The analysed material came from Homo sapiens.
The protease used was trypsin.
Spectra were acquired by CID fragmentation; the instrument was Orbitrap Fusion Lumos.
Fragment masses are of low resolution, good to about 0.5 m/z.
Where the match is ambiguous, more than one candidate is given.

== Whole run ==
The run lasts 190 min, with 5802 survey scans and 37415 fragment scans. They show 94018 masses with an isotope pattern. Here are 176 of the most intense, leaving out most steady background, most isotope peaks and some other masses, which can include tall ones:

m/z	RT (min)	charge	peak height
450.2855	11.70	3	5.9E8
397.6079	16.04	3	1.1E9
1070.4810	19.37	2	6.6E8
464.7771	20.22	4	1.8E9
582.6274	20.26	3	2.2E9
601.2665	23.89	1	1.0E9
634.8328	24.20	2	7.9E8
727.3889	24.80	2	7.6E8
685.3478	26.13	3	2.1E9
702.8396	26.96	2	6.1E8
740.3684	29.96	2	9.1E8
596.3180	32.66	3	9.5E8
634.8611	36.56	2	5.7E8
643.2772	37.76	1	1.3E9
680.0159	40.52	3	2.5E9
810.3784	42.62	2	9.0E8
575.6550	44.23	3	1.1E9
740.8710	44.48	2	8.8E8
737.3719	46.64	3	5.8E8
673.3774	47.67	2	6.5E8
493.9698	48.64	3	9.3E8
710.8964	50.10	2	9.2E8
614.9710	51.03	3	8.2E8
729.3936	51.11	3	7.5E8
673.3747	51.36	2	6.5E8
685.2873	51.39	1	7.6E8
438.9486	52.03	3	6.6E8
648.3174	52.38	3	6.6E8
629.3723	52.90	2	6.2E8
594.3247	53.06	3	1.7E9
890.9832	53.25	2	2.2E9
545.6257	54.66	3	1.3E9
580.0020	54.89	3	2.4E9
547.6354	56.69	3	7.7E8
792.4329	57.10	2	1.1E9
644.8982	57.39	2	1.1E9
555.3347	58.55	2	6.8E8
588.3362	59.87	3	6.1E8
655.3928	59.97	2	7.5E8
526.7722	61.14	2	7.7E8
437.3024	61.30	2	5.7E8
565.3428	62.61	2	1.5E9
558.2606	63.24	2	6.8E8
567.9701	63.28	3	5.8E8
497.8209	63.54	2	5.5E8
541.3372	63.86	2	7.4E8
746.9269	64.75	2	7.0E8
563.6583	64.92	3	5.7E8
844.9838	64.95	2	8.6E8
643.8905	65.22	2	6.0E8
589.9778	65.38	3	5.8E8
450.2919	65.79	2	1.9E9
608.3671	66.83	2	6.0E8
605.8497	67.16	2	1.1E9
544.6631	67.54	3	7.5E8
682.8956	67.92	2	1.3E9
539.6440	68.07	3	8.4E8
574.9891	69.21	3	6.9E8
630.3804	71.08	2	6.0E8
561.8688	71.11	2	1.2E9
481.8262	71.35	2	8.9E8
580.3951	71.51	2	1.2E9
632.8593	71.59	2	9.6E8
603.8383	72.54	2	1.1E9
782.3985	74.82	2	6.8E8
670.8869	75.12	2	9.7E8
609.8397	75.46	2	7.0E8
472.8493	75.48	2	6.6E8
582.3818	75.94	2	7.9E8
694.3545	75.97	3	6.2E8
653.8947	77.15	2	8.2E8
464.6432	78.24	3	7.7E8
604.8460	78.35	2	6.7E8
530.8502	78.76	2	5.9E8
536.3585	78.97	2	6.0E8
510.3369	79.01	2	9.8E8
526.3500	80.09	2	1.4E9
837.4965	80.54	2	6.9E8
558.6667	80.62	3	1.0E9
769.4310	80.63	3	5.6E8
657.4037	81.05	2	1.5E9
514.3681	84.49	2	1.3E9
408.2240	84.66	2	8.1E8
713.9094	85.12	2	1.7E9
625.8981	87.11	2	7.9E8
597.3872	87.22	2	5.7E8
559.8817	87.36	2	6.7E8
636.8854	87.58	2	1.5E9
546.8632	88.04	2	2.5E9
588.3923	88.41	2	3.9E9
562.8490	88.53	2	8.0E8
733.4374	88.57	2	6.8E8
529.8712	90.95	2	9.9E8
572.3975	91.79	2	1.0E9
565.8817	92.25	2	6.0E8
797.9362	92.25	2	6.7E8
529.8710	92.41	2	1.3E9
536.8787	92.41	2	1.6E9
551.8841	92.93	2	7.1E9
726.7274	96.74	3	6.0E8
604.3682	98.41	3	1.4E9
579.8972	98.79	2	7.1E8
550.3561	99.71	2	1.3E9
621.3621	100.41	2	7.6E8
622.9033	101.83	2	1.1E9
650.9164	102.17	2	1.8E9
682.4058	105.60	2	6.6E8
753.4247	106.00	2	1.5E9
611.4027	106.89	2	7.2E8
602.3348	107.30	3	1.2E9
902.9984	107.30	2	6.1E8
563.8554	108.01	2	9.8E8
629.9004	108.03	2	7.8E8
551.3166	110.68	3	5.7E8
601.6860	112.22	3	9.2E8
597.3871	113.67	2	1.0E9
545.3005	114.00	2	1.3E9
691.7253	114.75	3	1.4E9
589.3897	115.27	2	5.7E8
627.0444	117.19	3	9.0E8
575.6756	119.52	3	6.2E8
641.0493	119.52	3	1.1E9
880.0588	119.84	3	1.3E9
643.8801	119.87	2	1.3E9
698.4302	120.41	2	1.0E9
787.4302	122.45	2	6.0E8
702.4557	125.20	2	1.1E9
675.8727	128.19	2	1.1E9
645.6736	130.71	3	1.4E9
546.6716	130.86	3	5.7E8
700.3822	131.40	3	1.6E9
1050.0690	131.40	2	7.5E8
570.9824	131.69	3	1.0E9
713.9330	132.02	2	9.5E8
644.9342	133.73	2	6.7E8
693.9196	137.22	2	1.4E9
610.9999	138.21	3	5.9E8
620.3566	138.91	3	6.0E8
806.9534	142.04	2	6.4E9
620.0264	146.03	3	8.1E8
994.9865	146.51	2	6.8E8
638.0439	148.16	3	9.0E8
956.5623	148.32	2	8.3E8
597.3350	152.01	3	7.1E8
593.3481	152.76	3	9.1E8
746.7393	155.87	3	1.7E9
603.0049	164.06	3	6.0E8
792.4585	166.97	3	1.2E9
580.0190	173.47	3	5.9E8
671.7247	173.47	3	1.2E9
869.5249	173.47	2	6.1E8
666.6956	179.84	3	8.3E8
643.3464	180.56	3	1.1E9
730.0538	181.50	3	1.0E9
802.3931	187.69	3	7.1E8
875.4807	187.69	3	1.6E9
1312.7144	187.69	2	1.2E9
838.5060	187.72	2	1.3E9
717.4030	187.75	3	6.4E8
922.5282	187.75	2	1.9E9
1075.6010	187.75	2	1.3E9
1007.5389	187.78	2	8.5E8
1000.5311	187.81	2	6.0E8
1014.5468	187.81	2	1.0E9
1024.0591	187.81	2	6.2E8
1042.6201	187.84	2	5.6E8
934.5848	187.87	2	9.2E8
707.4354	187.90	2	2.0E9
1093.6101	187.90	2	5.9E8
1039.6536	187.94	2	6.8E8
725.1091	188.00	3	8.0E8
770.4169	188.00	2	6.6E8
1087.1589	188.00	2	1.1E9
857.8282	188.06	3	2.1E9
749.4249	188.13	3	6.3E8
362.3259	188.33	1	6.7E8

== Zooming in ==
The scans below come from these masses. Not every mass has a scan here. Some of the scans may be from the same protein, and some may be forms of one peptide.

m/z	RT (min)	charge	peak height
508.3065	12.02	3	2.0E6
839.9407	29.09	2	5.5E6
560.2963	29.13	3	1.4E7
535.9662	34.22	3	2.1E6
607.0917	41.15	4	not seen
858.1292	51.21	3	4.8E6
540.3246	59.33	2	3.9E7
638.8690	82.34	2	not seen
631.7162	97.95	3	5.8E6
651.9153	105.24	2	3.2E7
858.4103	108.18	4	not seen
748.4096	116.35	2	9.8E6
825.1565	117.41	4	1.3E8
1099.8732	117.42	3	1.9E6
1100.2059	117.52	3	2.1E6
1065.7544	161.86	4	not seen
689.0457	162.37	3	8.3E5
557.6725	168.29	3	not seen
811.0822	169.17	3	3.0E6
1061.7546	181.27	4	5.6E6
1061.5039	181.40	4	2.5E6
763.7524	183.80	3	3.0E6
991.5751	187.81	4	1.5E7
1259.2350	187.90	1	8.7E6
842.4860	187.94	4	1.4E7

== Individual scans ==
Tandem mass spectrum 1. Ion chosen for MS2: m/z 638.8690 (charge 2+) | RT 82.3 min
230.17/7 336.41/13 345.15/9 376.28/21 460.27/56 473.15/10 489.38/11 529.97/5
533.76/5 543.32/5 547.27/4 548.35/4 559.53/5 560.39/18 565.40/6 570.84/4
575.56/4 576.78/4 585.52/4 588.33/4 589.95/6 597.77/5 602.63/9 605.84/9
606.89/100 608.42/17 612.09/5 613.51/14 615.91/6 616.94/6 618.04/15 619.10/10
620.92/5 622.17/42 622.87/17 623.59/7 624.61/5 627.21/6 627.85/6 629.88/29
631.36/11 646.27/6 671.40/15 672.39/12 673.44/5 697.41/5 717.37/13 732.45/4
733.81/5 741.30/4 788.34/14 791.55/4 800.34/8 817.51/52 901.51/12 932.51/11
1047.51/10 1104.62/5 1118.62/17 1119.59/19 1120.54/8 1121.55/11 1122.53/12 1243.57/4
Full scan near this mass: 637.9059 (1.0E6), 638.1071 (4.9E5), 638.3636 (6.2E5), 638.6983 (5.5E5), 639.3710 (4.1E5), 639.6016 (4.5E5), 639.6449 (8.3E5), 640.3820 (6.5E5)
Leading candidate: (+229.16)-DDWAALK(+229.16) - 0.99
From: NAD-dependent protein deacetylase sirtuin-7 (SIRT7, Q9NRC8)
Annotation: 376.28 y1 | 489.38 y2 | 560.39 y3 | 631.36 y4 | 817.51 y5 | 932.51 y6 | 345.15 b1 | 460.27 b2 | 646.27 b3 | 717.37 b4 | 788.34 b5 | 901.51 b6 | 543.32 y3-NH3 | 629.88 precursor-H2O++

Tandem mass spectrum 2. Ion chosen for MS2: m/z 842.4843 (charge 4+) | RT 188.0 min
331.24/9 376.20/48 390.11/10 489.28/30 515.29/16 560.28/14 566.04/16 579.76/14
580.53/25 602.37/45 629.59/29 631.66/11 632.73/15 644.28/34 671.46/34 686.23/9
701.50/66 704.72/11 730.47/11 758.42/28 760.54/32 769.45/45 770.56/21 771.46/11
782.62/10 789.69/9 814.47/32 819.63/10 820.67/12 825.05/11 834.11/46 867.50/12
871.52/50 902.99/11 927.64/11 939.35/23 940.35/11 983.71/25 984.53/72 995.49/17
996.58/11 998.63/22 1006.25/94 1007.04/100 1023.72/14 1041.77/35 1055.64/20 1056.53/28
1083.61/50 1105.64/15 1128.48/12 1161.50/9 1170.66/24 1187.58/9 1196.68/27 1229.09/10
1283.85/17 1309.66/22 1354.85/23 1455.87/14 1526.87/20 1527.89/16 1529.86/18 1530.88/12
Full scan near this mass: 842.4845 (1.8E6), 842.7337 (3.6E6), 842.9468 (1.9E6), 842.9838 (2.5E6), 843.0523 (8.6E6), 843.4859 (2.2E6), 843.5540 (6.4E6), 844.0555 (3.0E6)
Leading candidate: (+229.16)-LLSLLPEYVVPYTIHLLAHDPDYVK(+229.16) - 0.90
From: Sister chromatid cohesion protein PDS5 homolog B (PDS5B, Q9NTI5)
Annotation: 376.20 y1 | 1006.25 y15++ | 671.46 y15+++ | 1055.64 y16++ | 769.45 b5 | 995.49 b7 | 984.53 b15++ | 515.29 a3 | 770.56 b5 iso1 | 996.58 b7 iso1

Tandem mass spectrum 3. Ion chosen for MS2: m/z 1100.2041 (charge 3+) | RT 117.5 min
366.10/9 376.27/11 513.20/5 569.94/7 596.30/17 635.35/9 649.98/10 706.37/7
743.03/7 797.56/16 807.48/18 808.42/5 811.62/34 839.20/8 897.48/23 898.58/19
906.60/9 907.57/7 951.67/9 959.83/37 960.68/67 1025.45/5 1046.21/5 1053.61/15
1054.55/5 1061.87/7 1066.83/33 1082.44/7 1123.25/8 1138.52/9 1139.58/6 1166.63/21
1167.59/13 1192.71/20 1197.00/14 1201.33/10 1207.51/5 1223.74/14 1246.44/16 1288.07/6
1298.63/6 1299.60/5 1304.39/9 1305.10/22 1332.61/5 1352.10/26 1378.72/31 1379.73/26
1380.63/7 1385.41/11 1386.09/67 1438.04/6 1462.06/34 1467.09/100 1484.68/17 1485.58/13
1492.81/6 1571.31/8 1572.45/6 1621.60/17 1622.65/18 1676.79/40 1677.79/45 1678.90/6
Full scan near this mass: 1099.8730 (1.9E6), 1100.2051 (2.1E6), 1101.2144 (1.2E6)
Leading candidate: (+229.16)-GHGDSVDQLC(+57.02)WHPSN(+0.98)PDLFVTASGDK(+229.16) - 0.75 or something else - 0.25
From: THO complex subunit 3 (THOC3, Q96J01), if the peptide is right
Annotation: 376.27 y1 | 635.35 y4 | 706.37 y5 | 807.48 y6 | 906.60 y7 | 1053.61 y8 | 1166.63 y9 | 1378.72 y11 | 1677.79 y14 | 1352.10 y22++ | 1438.04 y24++ | 596.30 b4 | 897.48 b7 | 1025.45 b8 | 513.20 b8++ | 1138.52 b9 | 569.94 b9++ | 1298.63 b10 | 649.98 b10++ | 1484.68 b11 | 743.03 b11++ | 1621.60 b12 | 811.62 b12++ | 960.68 b15++ | 1066.83 b17++ | 1197.00 b19++ | 1246.44 b20++ | 1332.61 b22++ | 1462.06 b25++ | 1192.71 y19-H2O++ | 1288.07 b21-H2O++ | 808.42 y6 iso1 | 1054.55 y8 iso1 | 1139.58 b9 iso1 | 1167.59 y9 iso1 | 1379.73 y11 iso1 | 1485.58 b11 iso1 | 1622.65 b12 iso1 | 1678.90 y14 iso1

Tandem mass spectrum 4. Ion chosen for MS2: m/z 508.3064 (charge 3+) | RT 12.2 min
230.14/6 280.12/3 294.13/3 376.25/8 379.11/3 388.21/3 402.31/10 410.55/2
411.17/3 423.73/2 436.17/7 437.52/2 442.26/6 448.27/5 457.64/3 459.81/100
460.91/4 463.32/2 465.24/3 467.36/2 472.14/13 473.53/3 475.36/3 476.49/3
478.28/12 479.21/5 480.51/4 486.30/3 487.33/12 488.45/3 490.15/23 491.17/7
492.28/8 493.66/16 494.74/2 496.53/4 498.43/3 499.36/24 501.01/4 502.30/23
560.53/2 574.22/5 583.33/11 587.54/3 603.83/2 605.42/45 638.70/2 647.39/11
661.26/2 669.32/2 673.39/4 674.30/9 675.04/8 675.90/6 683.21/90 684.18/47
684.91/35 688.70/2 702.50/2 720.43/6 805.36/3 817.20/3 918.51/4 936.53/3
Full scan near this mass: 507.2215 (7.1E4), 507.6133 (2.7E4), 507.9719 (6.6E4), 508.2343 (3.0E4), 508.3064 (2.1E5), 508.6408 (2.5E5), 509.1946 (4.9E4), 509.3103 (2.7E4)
Leading candidate: (+229.16)-K(+229.16)SEDTQK(+229.16) - 0.95
From: Biorientation of chromosomes in cell division protein 1-like 1 (BOD1L1, Q8NFC6)
Annotation: 376.25 y1 | 605.42 y3 | 720.43 y4 | 936.53 y6 | 674.30 b2 | 402.31 b3++ | 459.81 b4++ | 487.33 y2-NH3 | 502.30 precursor-H2O+++ | 488.45 y2-NH3 iso1

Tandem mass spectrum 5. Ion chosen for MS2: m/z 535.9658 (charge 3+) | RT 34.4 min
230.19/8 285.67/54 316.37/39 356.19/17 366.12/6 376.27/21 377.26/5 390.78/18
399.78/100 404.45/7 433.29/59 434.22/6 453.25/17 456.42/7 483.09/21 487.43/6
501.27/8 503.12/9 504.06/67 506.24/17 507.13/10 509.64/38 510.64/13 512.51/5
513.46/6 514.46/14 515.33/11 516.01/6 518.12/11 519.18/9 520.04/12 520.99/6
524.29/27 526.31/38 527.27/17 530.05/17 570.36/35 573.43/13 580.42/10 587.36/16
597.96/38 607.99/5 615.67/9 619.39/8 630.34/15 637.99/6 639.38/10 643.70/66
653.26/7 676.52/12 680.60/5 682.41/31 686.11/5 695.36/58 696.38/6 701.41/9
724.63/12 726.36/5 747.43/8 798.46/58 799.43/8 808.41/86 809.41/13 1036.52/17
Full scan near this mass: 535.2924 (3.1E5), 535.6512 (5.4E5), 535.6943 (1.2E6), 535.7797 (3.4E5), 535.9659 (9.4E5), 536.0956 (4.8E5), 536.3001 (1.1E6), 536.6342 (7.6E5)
Leading candidate: (+229.16)-SSQYIPMHGK(+229.16) - 0.99
From: E3 ubiquitin-protein ligase RFWD3 (RFWD3, Q6PCD5)
Annotation: 376.27 y1 | 433.29 y2 | 570.36 y3 | 285.67 y3++ | 701.41 y4 | 798.46 y5 | 399.78 y5++ | 456.42 y6++ | 695.36 b4 | 808.41 b5 | 453.25 b6++ | 1036.52 b7 | 587.36 b8++ | 615.67 b9++ | 530.05 precursor-H2O+++ | 377.26 y1 iso1 | 434.22 y2 iso1 | 696.38 b4 iso1 | 799.43 y5 iso1 | 809.41 b5 iso1

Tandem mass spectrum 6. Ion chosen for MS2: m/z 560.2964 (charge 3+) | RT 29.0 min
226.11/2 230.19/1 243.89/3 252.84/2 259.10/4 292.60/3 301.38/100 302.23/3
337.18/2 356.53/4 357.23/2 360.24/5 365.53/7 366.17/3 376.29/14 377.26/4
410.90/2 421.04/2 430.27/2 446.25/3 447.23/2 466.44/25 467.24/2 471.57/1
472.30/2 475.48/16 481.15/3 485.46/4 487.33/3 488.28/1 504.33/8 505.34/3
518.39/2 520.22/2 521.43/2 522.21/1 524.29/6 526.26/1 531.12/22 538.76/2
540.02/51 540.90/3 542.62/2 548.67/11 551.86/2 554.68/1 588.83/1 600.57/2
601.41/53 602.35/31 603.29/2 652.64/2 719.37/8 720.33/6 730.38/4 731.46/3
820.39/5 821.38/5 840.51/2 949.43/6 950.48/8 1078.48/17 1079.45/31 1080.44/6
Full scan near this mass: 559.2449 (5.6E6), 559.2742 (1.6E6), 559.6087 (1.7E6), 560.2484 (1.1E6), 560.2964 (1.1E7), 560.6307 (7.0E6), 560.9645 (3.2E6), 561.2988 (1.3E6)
Leading candidate: (+229.16)-SEIC(+57.02)TEEPQK(+229.16) - 0.99
From: Biorientation of chromosomes in cell division protein 1-like 1 (BOD1L1, Q8NFC6)
Annotation: 376.29 y1 | 504.33 y2 | 601.41 y3 | 301.38 y3++ | 730.38 y4 | 446.25 b2 | 719.37 b4 | 820.39 b5 | 410.90 b5++ | 949.43 b6 | 475.48 b6++ | 1078.48 b7 | 540.02 b7++ | 487.33 y2-NH3 | 466.44 b6-H2O++ | 531.12 b7-H2O++ or b7-NH3++ | 377.26 y1 iso1 | 505.34 y2 iso1

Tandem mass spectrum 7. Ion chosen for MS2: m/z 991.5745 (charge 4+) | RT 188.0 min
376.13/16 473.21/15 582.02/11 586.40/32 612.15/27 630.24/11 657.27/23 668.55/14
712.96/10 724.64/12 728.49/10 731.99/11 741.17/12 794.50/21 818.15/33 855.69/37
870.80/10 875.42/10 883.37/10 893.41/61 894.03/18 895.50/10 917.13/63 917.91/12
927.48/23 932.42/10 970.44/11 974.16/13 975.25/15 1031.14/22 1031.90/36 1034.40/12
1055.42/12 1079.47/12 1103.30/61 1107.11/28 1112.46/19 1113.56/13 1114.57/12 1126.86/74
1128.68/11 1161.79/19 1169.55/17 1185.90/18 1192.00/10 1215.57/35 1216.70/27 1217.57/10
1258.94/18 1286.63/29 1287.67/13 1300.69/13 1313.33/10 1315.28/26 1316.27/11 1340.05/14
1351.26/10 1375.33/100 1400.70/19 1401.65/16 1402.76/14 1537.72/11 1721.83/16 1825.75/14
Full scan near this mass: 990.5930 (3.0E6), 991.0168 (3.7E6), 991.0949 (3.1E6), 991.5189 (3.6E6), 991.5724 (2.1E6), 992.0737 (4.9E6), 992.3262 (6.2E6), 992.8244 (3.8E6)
Leading candidate: (+229.16)-SLDPSNLEHLITPLVTIGHIALLAPDQFAAPLK(+229.16) - 0.90
From: Sister chromatid cohesion protein PDS5 homolog B (PDS5B, Q9NTI5)
Annotation: 376.13 y1 | 586.40 y3 | 657.27 y4 | 728.49 y5 | 875.42 y6 | 1215.57 y9 | 1286.63 y10 | 1315.28 y23++ | 668.55 b10++ | 818.15 b21+++ | 855.69 b22+++ | 893.41 b23+++ | 917.13 b24+++ | 1126.86 b30+++ | 1216.70 y9 iso1 | 1287.67 y10 iso1

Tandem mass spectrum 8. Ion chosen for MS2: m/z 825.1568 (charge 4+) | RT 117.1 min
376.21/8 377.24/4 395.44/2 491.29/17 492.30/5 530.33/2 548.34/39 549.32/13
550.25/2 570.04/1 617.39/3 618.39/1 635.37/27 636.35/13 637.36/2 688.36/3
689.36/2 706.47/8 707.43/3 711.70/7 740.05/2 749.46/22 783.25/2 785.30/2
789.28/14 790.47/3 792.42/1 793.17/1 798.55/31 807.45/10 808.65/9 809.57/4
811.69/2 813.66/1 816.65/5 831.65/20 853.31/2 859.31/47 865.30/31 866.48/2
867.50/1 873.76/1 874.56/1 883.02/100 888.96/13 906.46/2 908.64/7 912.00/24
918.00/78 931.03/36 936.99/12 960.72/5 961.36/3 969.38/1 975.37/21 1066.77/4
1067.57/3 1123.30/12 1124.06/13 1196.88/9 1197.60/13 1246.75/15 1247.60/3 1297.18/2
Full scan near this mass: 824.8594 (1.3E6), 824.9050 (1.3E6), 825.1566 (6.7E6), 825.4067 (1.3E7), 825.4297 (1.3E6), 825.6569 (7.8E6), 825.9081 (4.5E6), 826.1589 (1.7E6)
Leading candidate: (+229.16)-GHGDSVDQLC(+57.02)WHPSNPDLFVTASGDK(+229.16) - 0.99
From: THO complex subunit 3 (THOC3, Q96J01)
Annotation: 376.21 y1 | 491.29 y2 | 548.34 y3 | 635.37 y4 | 706.47 y5 | 807.45 y6 | 960.72 b15++ | 1066.77 b17++ | 1123.30 b18++ | 749.46 b18+++ | 1196.88 b19++ | 617.39 y4-H2O | 688.36 y5-H2O | 492.30 y2 iso1 | 549.32 y3 iso1 | 636.35 y4 iso1 | 689.36 y5-H2O iso1 | 707.43 y5 iso1

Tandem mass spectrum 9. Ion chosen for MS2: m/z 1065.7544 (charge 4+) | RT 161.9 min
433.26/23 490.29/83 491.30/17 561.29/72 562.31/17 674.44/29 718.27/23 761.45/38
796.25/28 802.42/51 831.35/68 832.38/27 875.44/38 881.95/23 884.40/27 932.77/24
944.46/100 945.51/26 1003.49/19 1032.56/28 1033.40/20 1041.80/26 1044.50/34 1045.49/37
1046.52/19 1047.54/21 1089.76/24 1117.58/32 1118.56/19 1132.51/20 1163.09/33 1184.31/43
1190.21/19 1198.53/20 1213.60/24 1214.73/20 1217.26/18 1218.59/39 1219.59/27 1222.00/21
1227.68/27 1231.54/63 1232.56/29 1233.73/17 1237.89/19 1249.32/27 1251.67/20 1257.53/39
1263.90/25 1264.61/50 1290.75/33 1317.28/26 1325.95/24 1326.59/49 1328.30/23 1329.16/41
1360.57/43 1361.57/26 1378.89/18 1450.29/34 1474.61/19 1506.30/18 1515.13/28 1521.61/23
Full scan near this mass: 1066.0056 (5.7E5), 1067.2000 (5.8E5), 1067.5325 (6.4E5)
Leading candidate: (+229.16)-EDEDIITSVENEEC(+57.02)DGLM(+15.99)ATTASGDITNQNSLAGGK(+229.16) isolated at M+1 - 0.98
From: Biorientation of chromosomes in cell division protein 1-like 1 (BOD1L1, Q8NFC6)
Annotation: 433.26 y2 | 490.29 y3 | 561.29 y4 | 674.44 y5 | 761.45 y6 | 875.44 y7 | 1003.49 y8 | 1117.58 y9 | 1218.59 y10 | 881.95 y16++ | 1041.80 y19++ | 1184.31 y22++ | 1450.29 y26++ | 1515.13 y27++ | 718.27 b4 | 831.35 b5 | 944.46 b6 | 1045.49 b7 | 1132.51 b8 | 1231.54 b9 | 1360.57 b10 | 1474.61 b11 | 1163.09 b18++ | 1198.53 b19++ | 1249.32 b20++ | 1378.89 b23++ | 1521.61 b26++ | 1213.60 b9-H2O | 1290.75 b21-H2O++ | 491.30 y3 iso1 | 562.31 y4 iso1 | 832.38 b5 iso1 | 945.51 b6 iso1 | 1046.52 b7 iso1 | 1118.56 y9 iso1 | 1214.73 b9-H2O iso1 | 1219.59 y10 iso1 | 1232.56 b9 iso1 | 1361.57 b10 iso1

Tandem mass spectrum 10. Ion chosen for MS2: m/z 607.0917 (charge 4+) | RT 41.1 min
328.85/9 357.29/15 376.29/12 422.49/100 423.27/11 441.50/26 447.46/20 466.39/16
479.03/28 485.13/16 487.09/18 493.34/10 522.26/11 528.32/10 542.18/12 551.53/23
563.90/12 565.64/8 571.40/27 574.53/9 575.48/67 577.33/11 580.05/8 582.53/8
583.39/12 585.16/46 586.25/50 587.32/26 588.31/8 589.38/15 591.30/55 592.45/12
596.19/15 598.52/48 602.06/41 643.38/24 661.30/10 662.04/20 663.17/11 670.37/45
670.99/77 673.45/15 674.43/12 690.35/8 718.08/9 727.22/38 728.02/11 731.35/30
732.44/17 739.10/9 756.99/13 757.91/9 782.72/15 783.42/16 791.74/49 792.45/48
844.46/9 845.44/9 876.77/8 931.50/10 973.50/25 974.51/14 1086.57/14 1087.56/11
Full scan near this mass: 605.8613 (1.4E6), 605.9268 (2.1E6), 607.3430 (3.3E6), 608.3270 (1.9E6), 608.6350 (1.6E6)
Leading candidate: (+229.16)-TAGQSGLELHTEETRPLK(+229.16) - 0.99
From: Zinc finger and SCAN domain-containing protein 20 (ZSCAN20, P17040)
Annotation: 376.29 y1 | 586.25 y3 | 422.49 y5++ | 551.53 y7++ | 602.06 y8++ | 670.37 y9++ | 447.46 y9+++ | 485.13 y10+++ | 876.77 y13++ | 731.35 b6 | 844.46 b7 | 973.50 b8 | 1086.57 b9 | 727.22 y10++ or b12++ | 791.74 y11++ or b13++ | 732.44 b6 iso1 | 974.51 b8 iso1 | 1087.56 b9 iso1

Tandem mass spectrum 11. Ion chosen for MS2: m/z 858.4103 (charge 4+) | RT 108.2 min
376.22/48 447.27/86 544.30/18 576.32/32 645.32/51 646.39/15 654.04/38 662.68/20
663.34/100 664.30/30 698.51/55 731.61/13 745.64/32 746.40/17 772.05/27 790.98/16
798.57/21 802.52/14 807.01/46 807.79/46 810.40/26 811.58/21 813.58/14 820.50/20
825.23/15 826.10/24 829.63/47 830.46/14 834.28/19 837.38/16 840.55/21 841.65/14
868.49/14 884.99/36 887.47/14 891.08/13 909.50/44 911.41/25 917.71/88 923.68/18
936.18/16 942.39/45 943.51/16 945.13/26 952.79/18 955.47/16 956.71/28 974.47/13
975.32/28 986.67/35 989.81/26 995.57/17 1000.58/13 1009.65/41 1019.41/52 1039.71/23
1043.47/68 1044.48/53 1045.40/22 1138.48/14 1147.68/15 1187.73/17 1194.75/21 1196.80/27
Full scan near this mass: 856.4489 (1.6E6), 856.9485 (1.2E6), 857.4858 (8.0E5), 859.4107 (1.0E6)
Leading candidate: (+229.16)-NAETPAETPTTAEAC(+57.02)S(+79.97)PSPAVQTFSEAK(+229.16) - 0.50 or (+229.16)-NAETPAETPTTAEAC(+57.02)SPS(+79.97)PAVQTFSEAK(+229.16) - 0.35
The site of the modification is ambiguous.
From: Zinc finger and BTB domain-containing protein 40 (ZBTB40, Q9NUA8)
Annotation for the leading candidate: 376.22 y1 | 447.27 y2 | 576.32 y3 | 663.34 y4 | 810.40 y5 | 911.41 y6 | 654.04 y10++ | 909.50 y14++ | 945.13 y15++ | 1009.65 y16++ | 1194.75 y20++ | 544.30 b3 | 645.32 b4 | 942.39 b7 | 1043.47 b8 | 807.79 b14++ | 887.47 b15++ | 1019.41 b17++ | 798.57 b14-H2O++ | 1147.68 b21-H3PO4++ | 1187.73 b21-H2O++ | 646.39 b4 iso1 | 664.30 y4 iso1 | 943.51 b7 iso1 | 1044.48 b8 iso1

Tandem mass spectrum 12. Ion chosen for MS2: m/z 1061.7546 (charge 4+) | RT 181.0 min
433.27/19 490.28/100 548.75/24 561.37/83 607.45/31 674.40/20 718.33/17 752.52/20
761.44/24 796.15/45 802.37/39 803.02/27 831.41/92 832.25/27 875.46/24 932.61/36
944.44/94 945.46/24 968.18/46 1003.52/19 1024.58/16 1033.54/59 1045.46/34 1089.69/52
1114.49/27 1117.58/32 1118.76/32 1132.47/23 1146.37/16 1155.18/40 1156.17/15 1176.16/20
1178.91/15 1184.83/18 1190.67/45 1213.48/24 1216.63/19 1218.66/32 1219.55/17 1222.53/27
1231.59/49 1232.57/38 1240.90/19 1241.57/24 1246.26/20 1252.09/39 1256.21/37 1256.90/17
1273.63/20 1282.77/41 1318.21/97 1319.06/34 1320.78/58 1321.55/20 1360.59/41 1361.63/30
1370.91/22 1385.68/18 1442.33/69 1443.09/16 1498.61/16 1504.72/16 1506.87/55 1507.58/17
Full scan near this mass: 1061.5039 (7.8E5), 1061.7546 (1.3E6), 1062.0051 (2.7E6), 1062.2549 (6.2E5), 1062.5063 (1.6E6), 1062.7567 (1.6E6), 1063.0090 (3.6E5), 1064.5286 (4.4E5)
Leading candidate: (+229.16)-EDEDIITSVENEEC(+57.02)DGLMATTASGDITNQNSLAGGK(+229.16) isolated at M+1 - 0.98
From: Biorientation of chromosomes in cell division protein 1-like 1 (BOD1L1, Q8NFC6)
Annotation: 433.27 y2 | 490.28 y3 | 561.37 y4 | 674.40 y5 | 761.44 y6 | 875.46 y7 | 1003.52 y8 | 1117.58 y9 | 1218.66 y10 | 752.52 y13++ | 932.61 y17++ | 968.18 y18++ | 1033.54 y19++ | 1176.16 y22++ | 1256.21 y23++ | 1320.78 y24++ | 1442.33 y26++ | 1506.87 y27++ | 718.33 b4 | 944.44 b6 | 1045.46 b7 | 1132.47 b8 | 1231.59 b9 | 1360.59 b10 | 1155.18 b18++ | 1190.67 b19++ | 1240.90 b20++ | 1370.91 b23++ | 1024.58 y19-H2O++ | 1114.49 b8-H2O | 1213.48 b9-H2O | 1282.77 b21-H2O++ | 1318.21 b22-H2O++ | 831.41 b5 or y15++ | 945.46 b6 iso1 | 1219.55 y10 iso1 | 1232.57 b9 iso1 | 1361.63 b10 iso1

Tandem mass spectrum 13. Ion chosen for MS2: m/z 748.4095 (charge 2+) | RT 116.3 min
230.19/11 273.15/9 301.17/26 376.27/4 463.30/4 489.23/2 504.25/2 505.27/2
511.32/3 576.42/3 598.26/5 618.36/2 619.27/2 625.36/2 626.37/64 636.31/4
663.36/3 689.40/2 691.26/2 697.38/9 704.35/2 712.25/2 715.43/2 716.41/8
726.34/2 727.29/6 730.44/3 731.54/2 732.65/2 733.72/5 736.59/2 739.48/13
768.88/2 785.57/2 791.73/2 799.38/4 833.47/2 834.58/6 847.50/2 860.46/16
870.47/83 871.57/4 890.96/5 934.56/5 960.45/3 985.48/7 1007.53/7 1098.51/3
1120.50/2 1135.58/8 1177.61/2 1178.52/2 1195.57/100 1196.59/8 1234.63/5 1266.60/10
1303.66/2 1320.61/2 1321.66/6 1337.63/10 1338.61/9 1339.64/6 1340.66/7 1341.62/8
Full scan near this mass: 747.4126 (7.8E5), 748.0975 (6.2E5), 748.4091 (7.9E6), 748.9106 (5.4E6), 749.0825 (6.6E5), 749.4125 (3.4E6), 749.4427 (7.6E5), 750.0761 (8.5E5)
Leading candidate: (+229.16)-APLDAYFQVSR - 0.99
From: E3 ubiquitin-protein ligase RFWD3 (RFWD3, Q6PCD5)
Annotation: 489.23 y4 | 636.31 y5 | 799.38 y6 | 870.47 y7 | 985.48 y8 | 1098.51 y9 | 1195.57 y10 | 301.17 b1 | 511.32 b3 | 626.37 b4 | 697.38 b5 | 860.46 b6 | 1007.53 b7 | 1135.58 b8 | 1234.63 b9 | 1321.66 b10 | 618.36 y5-H2O | 1177.61 y10-H2O | 1178.52 y10-NH3 | 1303.66 b10-H2O | 273.15 a1 | 739.48 precursor-H2O++ | 871.57 y7 iso1 | 1196.59 y10 iso1

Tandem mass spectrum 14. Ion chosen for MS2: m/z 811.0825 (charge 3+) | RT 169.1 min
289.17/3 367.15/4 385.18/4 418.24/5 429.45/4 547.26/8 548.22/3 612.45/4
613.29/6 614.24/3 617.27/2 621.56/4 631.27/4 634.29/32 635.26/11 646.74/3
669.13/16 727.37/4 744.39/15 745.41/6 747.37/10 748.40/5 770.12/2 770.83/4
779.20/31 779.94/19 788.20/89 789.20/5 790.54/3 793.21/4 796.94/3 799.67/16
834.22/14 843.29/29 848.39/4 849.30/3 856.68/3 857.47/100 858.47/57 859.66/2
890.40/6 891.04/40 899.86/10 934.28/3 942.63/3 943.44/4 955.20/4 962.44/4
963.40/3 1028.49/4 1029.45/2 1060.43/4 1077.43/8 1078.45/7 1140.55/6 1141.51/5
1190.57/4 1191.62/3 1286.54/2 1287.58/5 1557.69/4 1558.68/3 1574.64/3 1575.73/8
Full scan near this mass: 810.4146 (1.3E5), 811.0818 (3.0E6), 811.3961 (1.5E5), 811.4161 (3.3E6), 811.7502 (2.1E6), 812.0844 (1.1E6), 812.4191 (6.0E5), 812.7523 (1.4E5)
Leading candidate: (+229.16)-TENGLIPWTLDNTISEENR - 0.99
From: Deubiquitinase MYSM1 (MYSM1, Q5VVJ2)
Annotation: 289.17 y2 | 418.24 y3 | 547.26 y4 | 634.29 y5 | 747.37 y6 | 848.39 y7 | 962.44 y8 | 1077.43 y9 | 1190.57 y10 | 1574.64 y13 | 788.20 y13++ | 631.27 b4 | 744.39 b5 | 857.47 b6 | 1140.55 b8 | 621.56 b9++ | 843.29 b13++ | 899.86 b14++ | 617.27 y5-NH3 | 1060.43 y9-NH3 | 1557.69 y13-NH3 | 613.29 b4-H2O | 727.37 b5-NH3 | 612.45 b9-H2O++ | 669.13 b10-H2O++ | 834.22 b13-H2O++ | 548.22 y4 iso1 | 635.26 y5 iso1 | 745.41 b5 iso1 | 748.40 y6 iso1 | 858.47 b6 iso1 | 1078.45 y9 iso1 | 1141.51 b8 iso1 | 1191.62 y10 iso1 | 1558.68 y13-NH3 iso1

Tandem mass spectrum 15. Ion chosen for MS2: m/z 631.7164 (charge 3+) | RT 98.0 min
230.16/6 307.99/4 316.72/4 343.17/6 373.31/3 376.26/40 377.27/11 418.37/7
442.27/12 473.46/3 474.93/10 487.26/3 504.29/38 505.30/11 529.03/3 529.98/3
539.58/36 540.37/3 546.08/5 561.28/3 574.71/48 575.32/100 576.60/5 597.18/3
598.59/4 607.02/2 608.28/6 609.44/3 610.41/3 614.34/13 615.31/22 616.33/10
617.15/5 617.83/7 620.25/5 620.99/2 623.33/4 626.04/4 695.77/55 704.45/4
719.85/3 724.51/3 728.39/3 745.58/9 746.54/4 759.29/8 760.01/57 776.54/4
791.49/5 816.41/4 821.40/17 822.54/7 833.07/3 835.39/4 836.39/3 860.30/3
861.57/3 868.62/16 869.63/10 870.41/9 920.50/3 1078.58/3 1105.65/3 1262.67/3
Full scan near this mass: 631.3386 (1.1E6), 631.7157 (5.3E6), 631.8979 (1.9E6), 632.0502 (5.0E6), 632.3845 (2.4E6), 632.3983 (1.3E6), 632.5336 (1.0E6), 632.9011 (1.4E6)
Leading candidate: (+229.16)-HNQLILEAIQQK(+229.16) - 0.99
From: Zinc finger and BTB domain-containing protein 40 (ZBTB40, Q9NUA8)
Annotation: 376.26 y1 | 504.29 y2 | 316.72 y3++ | 745.58 y4 | 816.41 y5 | 473.46 y6++ | 835.39 b5 | 418.37 b5++ | 474.93 b6++ | 539.58 b7++ | 575.32 b8++ | 695.77 b10++ | 487.26 y2-NH3 | 614.34 y3-H2O | 615.31 y3-NH3 | 728.39 y4-NH3 | 704.45 b4-H2O | 377.27 y1 iso1 | 505.30 y2 iso1 | 616.33 y3-NH3 iso1 | 746.54 y4 iso1 | 836.39 b5 iso1

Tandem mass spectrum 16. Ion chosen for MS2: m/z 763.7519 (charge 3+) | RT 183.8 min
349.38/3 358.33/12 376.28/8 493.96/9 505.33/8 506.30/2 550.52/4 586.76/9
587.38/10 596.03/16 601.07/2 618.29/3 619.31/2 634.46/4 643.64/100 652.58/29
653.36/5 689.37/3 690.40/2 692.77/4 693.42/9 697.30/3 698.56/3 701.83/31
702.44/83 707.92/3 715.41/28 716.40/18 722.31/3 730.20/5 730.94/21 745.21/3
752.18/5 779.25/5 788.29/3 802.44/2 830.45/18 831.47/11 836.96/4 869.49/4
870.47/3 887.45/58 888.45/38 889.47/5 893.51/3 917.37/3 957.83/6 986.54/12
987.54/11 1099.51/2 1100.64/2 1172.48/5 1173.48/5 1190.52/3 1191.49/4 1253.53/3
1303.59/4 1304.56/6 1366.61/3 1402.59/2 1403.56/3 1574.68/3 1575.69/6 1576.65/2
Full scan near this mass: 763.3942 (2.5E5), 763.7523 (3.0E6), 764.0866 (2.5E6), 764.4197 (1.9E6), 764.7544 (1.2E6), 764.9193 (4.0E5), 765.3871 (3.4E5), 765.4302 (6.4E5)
Leading candidate: (+229.16)-SLMQLDDGTLVGDPLEK(+229.16) - 0.99
From: Endoplasmic reticulum transmembrane helix translocase (ATP13A1, Q9HD20)
Annotation: 376.28 y1 | 505.33 y2 | 618.29 y3 | 715.41 y4 | 830.45 y5 | 887.45 y6 | 986.54 y7 | 493.96 y7++ | 1099.51 y8 | 550.52 y8++ | 601.07 y9++ | 689.37 b4 | 802.44 b5 | 917.37 b6 | 1190.52 b9 | 596.03 b9++ | 1303.59 b10 | 652.58 b10++ | 1402.59 b11 | 701.83 b11++ | 1574.68 b13 | 869.49 y6-H2O | 586.76 b9-H2O++ | 643.64 b10-H2O++ | 358.33 y4++ or y1-H2O | 506.30 y2 iso1 | 831.47 y5 iso1 | 888.45 y6 iso1

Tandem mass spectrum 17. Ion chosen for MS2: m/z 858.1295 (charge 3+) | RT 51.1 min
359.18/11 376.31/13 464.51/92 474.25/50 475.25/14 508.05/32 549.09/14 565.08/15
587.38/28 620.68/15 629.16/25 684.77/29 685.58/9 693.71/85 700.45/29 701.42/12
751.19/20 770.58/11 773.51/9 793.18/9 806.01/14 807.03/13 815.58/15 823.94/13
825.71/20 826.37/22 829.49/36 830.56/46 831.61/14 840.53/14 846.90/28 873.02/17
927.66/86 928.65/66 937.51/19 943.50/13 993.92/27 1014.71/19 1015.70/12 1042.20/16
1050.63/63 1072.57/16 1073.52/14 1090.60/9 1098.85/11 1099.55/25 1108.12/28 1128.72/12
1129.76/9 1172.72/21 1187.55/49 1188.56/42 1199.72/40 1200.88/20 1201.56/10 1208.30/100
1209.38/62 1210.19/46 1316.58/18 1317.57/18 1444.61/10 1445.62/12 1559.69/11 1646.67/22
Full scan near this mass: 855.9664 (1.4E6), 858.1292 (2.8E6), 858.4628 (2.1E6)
Leading candidate: (+229.16)-EDILENEDEQNSPPK(+229.16)K(+229.16) - 0.99
From: Sister chromatid cohesion protein PDS5 homolog B (PDS5B, Q9NTI5)
Annotation: 376.31 y1 | 830.56 y3 | 927.66 y4 | 464.51 y4++ | 1014.71 y5 | 508.05 y5++ | 1128.72 y6 | 565.08 y6++ | 629.16 y7++ | 693.71 y8++ | 751.19 y9++ | 815.58 y10++ | 993.92 y13++ | 359.18 b1 | 474.25 b2 | 587.38 b3 | 700.45 b4 | 829.49 b5 | 943.50 b6 | 1072.57 b7 | 1187.55 b8 | 1316.58 b9 | 1444.61 b10 | 475.25 b2 iso1 | 701.42 b4 iso1 | 831.61 y3 iso1 | 928.65 y4 iso1 | 1015.70 y5 iso1 | 1073.52 b7 iso1 | 1129.76 y6 iso1 | 1188.56 b8 iso1 | 1317.57 b9 iso1

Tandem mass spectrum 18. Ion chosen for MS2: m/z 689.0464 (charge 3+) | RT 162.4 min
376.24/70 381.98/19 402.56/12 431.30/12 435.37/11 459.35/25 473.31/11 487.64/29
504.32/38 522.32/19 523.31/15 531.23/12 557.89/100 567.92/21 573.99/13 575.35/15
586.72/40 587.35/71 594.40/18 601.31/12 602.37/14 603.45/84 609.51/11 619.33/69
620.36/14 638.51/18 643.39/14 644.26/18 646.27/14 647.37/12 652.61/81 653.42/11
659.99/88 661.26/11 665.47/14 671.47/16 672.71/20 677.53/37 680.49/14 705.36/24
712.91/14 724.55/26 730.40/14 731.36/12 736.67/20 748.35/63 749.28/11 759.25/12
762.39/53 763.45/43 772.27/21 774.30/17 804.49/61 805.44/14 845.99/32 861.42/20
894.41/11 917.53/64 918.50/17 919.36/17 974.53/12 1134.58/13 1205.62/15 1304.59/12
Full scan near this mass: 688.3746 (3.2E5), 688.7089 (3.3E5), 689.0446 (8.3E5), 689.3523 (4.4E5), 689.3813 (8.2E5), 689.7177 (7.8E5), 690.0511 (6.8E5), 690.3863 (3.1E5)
Leading candidate: (+229.16)-IEFHISTDMPAAFK(+229.16) - 0.99
From: RNA-binding region-containing protein 3 (RNPC3, Q96LT9)
Annotation: 376.24 y1 | 594.40 y3 | 665.47 y4 | 762.39 y5 | 381.98 y5++ | 619.33 b3 | 435.37 b5++ | 586.72 b8++ | 652.61 b9++ | 736.67 b11++ | 772.27 b12++ | 601.31 b3-H2O | 643.39 b9-H2O++ | 620.36 b3 iso1

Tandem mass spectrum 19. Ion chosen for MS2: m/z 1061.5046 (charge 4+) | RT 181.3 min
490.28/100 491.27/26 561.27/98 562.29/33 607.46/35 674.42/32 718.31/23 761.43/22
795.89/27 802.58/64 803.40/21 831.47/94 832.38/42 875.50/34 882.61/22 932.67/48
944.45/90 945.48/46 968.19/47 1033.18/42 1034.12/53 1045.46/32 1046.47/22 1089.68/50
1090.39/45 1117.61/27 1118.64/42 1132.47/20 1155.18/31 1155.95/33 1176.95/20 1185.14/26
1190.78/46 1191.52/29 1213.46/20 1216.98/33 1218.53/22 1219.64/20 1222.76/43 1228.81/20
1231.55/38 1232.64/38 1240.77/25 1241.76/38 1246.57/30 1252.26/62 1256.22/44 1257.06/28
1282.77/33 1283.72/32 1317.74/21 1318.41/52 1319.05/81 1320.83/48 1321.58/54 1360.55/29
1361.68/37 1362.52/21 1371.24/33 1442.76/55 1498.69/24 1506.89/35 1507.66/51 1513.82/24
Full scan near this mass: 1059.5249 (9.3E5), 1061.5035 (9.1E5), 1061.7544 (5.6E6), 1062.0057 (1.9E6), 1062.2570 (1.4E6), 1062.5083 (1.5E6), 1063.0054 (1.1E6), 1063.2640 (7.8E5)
Leading candidate: (+229.16)-EDEDIITSVENEEC(+57.02)DGLMATTASGDITNQNSLAGGK(+229.16) - 0.99
From: Biorientation of chromosomes in cell division protein 1-like 1 (BOD1L1, Q8NFC6)
Annotation: 490.28 y3 | 561.27 y4 | 674.42 y5 | 761.43 y6 | 875.50 y7 | 1117.61 y9 | 1218.53 y10 | 795.89 y14++ | 932.67 y17++ | 968.19 y18++ | 1090.39 y20++ | 1118.64 y21++ | 1256.22 y23++ | 1320.83 y24++ | 1506.89 y27++ | 718.31 b4 | 944.45 b6 | 1045.46 b7 | 1132.47 b8 | 1231.55 b9 | 1360.55 b10 | 1155.18 b18++ | 1190.78 b19++ | 1213.46 b9-H2O | 1282.77 b21-H2O++ | 1361.68 b23-H2O++ | 831.47 b5 or y15++ | 491.27 y3 iso1 | 562.29 y4 iso1 | 945.48 b6 iso1 | 1046.47 b7 iso1 | 1219.64 y10 iso1

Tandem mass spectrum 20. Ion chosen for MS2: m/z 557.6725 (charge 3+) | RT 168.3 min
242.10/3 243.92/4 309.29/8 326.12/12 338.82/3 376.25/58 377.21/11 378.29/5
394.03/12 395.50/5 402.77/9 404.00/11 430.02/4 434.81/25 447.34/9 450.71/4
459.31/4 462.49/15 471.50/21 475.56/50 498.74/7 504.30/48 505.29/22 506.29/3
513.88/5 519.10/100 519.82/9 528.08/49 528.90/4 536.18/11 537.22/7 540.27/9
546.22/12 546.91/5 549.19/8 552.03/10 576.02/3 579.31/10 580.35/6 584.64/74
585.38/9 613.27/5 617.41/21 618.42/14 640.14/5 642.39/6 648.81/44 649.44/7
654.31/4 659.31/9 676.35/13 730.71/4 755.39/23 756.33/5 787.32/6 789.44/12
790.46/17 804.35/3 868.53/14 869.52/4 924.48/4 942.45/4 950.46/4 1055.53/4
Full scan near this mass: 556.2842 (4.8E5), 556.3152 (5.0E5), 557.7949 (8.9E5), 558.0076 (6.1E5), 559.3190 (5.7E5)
Leading candidate: (+229.16)-GPNGVWTLLQK(+229.16) - 0.95
From: NAD-dependent protein deacetylase sirtuin-7 (SIRT7, Q9NRC8)
Annotation: 376.25 y1 | 504.30 y2 | 617.41 y3 | 309.29 y3++ | 654.31 b5 | 471.50 b7++ | 528.08 b8++ | 584.64 b9++ | 648.81 b10++ | 924.48 b7-NH3 | 462.49 b7-H2O++ | 519.10 b8-H2O++ | 552.03 precursor-H2O+++ | 377.21 y1 iso1 | 505.29 y2 iso1

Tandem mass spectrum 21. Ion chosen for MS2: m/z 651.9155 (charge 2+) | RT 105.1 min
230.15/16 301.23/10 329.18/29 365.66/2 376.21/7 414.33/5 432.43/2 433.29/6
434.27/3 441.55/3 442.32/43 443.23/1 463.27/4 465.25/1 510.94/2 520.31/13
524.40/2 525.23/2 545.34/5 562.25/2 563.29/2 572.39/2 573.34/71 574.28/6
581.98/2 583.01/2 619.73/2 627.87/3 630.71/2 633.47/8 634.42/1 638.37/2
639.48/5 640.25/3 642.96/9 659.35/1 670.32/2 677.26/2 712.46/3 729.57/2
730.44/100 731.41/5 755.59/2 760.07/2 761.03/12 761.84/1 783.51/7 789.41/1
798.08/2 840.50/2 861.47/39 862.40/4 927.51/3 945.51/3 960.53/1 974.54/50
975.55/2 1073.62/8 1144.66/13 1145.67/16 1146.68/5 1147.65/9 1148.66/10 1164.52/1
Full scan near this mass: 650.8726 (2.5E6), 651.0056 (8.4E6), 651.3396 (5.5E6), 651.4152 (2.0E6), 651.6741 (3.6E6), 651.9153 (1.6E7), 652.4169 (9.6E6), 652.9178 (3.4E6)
Leading candidate: (+229.16)-VIMPLGSK(+229.16) - 0.99
From: Biorientation of chromosomes in cell division protein 1-like 1 (BOD1L1, Q8NFC6)
Annotation: 376.21 y1 | 463.27 y2 | 520.31 y3 | 633.47 y4 | 730.44 y5 | 365.66 y5++ | 861.47 y6 | 974.54 y7 | 329.18 b1 | 442.32 b2 | 573.34 b3 | 670.32 b4 | 783.51 b5 | 840.50 b6 | 927.51 b7 | 712.46 y5-H2O | 301.23 a1 | 414.33 a2 | 545.34 a3 | 642.96 precursor-H2O++ | 443.23 b2 iso1 | 574.28 b3 iso1 | 634.42 y4 iso1 | 731.41 y5 iso1 | 862.40 y6 iso1 | 975.55 y7 iso1

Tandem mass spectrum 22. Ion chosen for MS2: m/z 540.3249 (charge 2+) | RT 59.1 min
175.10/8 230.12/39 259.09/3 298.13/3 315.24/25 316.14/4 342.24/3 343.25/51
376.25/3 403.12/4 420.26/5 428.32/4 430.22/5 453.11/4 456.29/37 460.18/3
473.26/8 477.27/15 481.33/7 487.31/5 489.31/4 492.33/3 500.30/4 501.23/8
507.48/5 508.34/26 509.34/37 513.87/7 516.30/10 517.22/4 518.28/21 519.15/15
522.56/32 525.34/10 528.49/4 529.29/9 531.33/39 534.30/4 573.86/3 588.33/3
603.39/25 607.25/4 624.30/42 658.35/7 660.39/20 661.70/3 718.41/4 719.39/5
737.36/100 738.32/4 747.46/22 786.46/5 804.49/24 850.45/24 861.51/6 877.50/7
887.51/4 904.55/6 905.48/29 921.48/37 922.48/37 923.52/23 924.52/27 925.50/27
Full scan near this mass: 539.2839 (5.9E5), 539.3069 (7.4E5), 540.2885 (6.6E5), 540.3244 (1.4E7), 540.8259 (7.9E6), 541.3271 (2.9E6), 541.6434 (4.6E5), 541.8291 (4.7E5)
Leading candidate: (+229.16)-IIFGSGTR - 0.99
From: T cell receptor alpha joining 3 (TRAJ3, A0A075B6Y3)
Annotation: 175.10 y1 | 420.26 y4 | 477.27 y5 | 624.30 y6 | 737.36 y7 | 343.25 b1 | 456.29 b2 | 603.39 b3 | 660.39 b4 | 747.46 b5 | 804.49 b6 | 905.48 b7 | 259.09 y2-NH3 | 403.12 y4-NH3 | 460.18 y5-NH3 | 607.25 y6-NH3 | 719.39 y7-H2O | 786.46 b6-H2O | 887.51 b7-H2O | 315.24 a1 | 428.32 a2 | 877.50 a7 | 531.33 precursor-H2O++ | 738.32 y7 iso1

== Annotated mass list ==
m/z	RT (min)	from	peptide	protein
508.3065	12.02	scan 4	(+229.16)-K(+229.16)SEDTQK(+229.16)	BOD1L1
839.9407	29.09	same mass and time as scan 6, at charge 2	(+229.16)-SEIC(+57.02)TEEPQK(+229.16)	BOD1L1
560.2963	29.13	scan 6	(+229.16)-SEIC(+57.02)TEEPQK(+229.16)	BOD1L1
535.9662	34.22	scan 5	(+229.16)-SSQYIPMHGK(+229.16)	RFWD3
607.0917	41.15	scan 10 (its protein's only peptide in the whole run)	(+229.16)-TAGQSGLELHTEETRPLK(+229.16)	ZSCAN20 (rests on one peptide)
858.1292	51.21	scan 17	(+229.16)-EDILENEDEQNSPPK(+229.16)K(+229.16)	PDS5B
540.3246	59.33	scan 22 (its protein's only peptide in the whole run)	(+229.16)-IIFGSGTR	TRAJ3 (rests on one peptide)
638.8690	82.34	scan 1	(+229.16)-DDWAALK(+229.16)	SIRT7
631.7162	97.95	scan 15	(+229.16)-HNQLILEAIQQK(+229.16)	ZBTB40
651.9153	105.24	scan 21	(+229.16)-VIMPLGSK(+229.16)	BOD1L1
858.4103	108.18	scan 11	(+229.16)-NAETPAETPTTAEAC(+57.02)S(+79.97)PSPAVQTFSEAK(+229.16) (site uncertain)	ZBTB40
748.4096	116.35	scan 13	(+229.16)-APLDAYFQVSR	RFWD3
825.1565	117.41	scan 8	(+229.16)-GHGDSVDQLC(+57.02)WHPSNPDLFVTASGDK(+229.16)	THOC3
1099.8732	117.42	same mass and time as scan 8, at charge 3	(+229.16)-GHGDSVDQLC(+57.02)WHPSNPDLFVTASGDK(+229.16)	THOC3
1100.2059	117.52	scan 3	(+229.16)-GHGDSVDQLC(+57.02)WHPSN(+0.98)PDLFVTASGDK(+229.16) (uncertain)	THOC3, if the peptide is right
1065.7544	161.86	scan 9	(+229.16)-EDEDIITSVENEEC(+57.02)DGLM(+15.99)ATTASGDITNQNSLAGGK(+229.16) isolated at M+1	BOD1L1
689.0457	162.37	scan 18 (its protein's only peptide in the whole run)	(+229.16)-IEFHISTDMPAAFK(+229.16)	RNPC3 (rests on one peptide)
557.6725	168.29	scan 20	(+229.16)-GPNGVWTLLQK(+229.16)	SIRT7
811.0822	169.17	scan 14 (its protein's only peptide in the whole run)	(+229.16)-TENGLIPWTLDNTISEENR	MYSM1 (rests on one peptide)
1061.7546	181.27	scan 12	(+229.16)-EDEDIITSVENEEC(+57.02)DGLMATTASGDITNQNSLAGGK(+229.16) isolated at M+1	BOD1L1
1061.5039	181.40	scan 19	(+229.16)-EDEDIITSVENEEC(+57.02)DGLMATTASGDITNQNSLAGGK(+229.16)	BOD1L1
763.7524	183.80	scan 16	(+229.16)-SLMQLDDGTLVGDPLEK(+229.16)	ATP13A1
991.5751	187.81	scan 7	(+229.16)-SLDPSNLEHLITPLVTIGHIALLAPDQFAAPLK(+229.16)	PDS5B
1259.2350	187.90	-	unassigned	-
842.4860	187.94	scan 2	(+229.16)-LLSLLPEYVVPYTIHLLAHDPDYVK(+229.16)	PDS5B

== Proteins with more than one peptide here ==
- Scans 1 and 20: 2 peptides of NAD-dependent protein deacetylase sirtuin-7 (SIRT7, Q9NRC8). These scans cover residues 121-131 and 304-310 of its 400 residues.
- Scans 2, 7 and 17: 3 peptides of Sister chromatid cohesion protein PDS5 homolog B (PDS5B, Q9NTI5). These scans cover residues 754-786, 983-1007 and 1272-1287 of its 1447 residues.
- Scans 4, 6, 9, 12, 19 and 21: 4 peptides of Biorientation of chromosomes in cell division protein 1-like 1 (BOD1L1, Q8NFC6). These scans cover residues 351-357, 683-692, 1382-1389 and 2030-2065 of its 3051 residues.
- Scans 5 and 13: 2 peptides of E3 ubiquitin-protein ligase RFWD3 (RFWD3, Q6PCD5). These scans cover residues 176-186 and 489-498 of its 774 residues.
- Scans 11 and 15: 2 peptides of Zinc finger and BTB domain-containing protein 40 (ZBTB40, Q9NUA8). These scans cover residues 199-226 and 581-592 of its 1239 residues.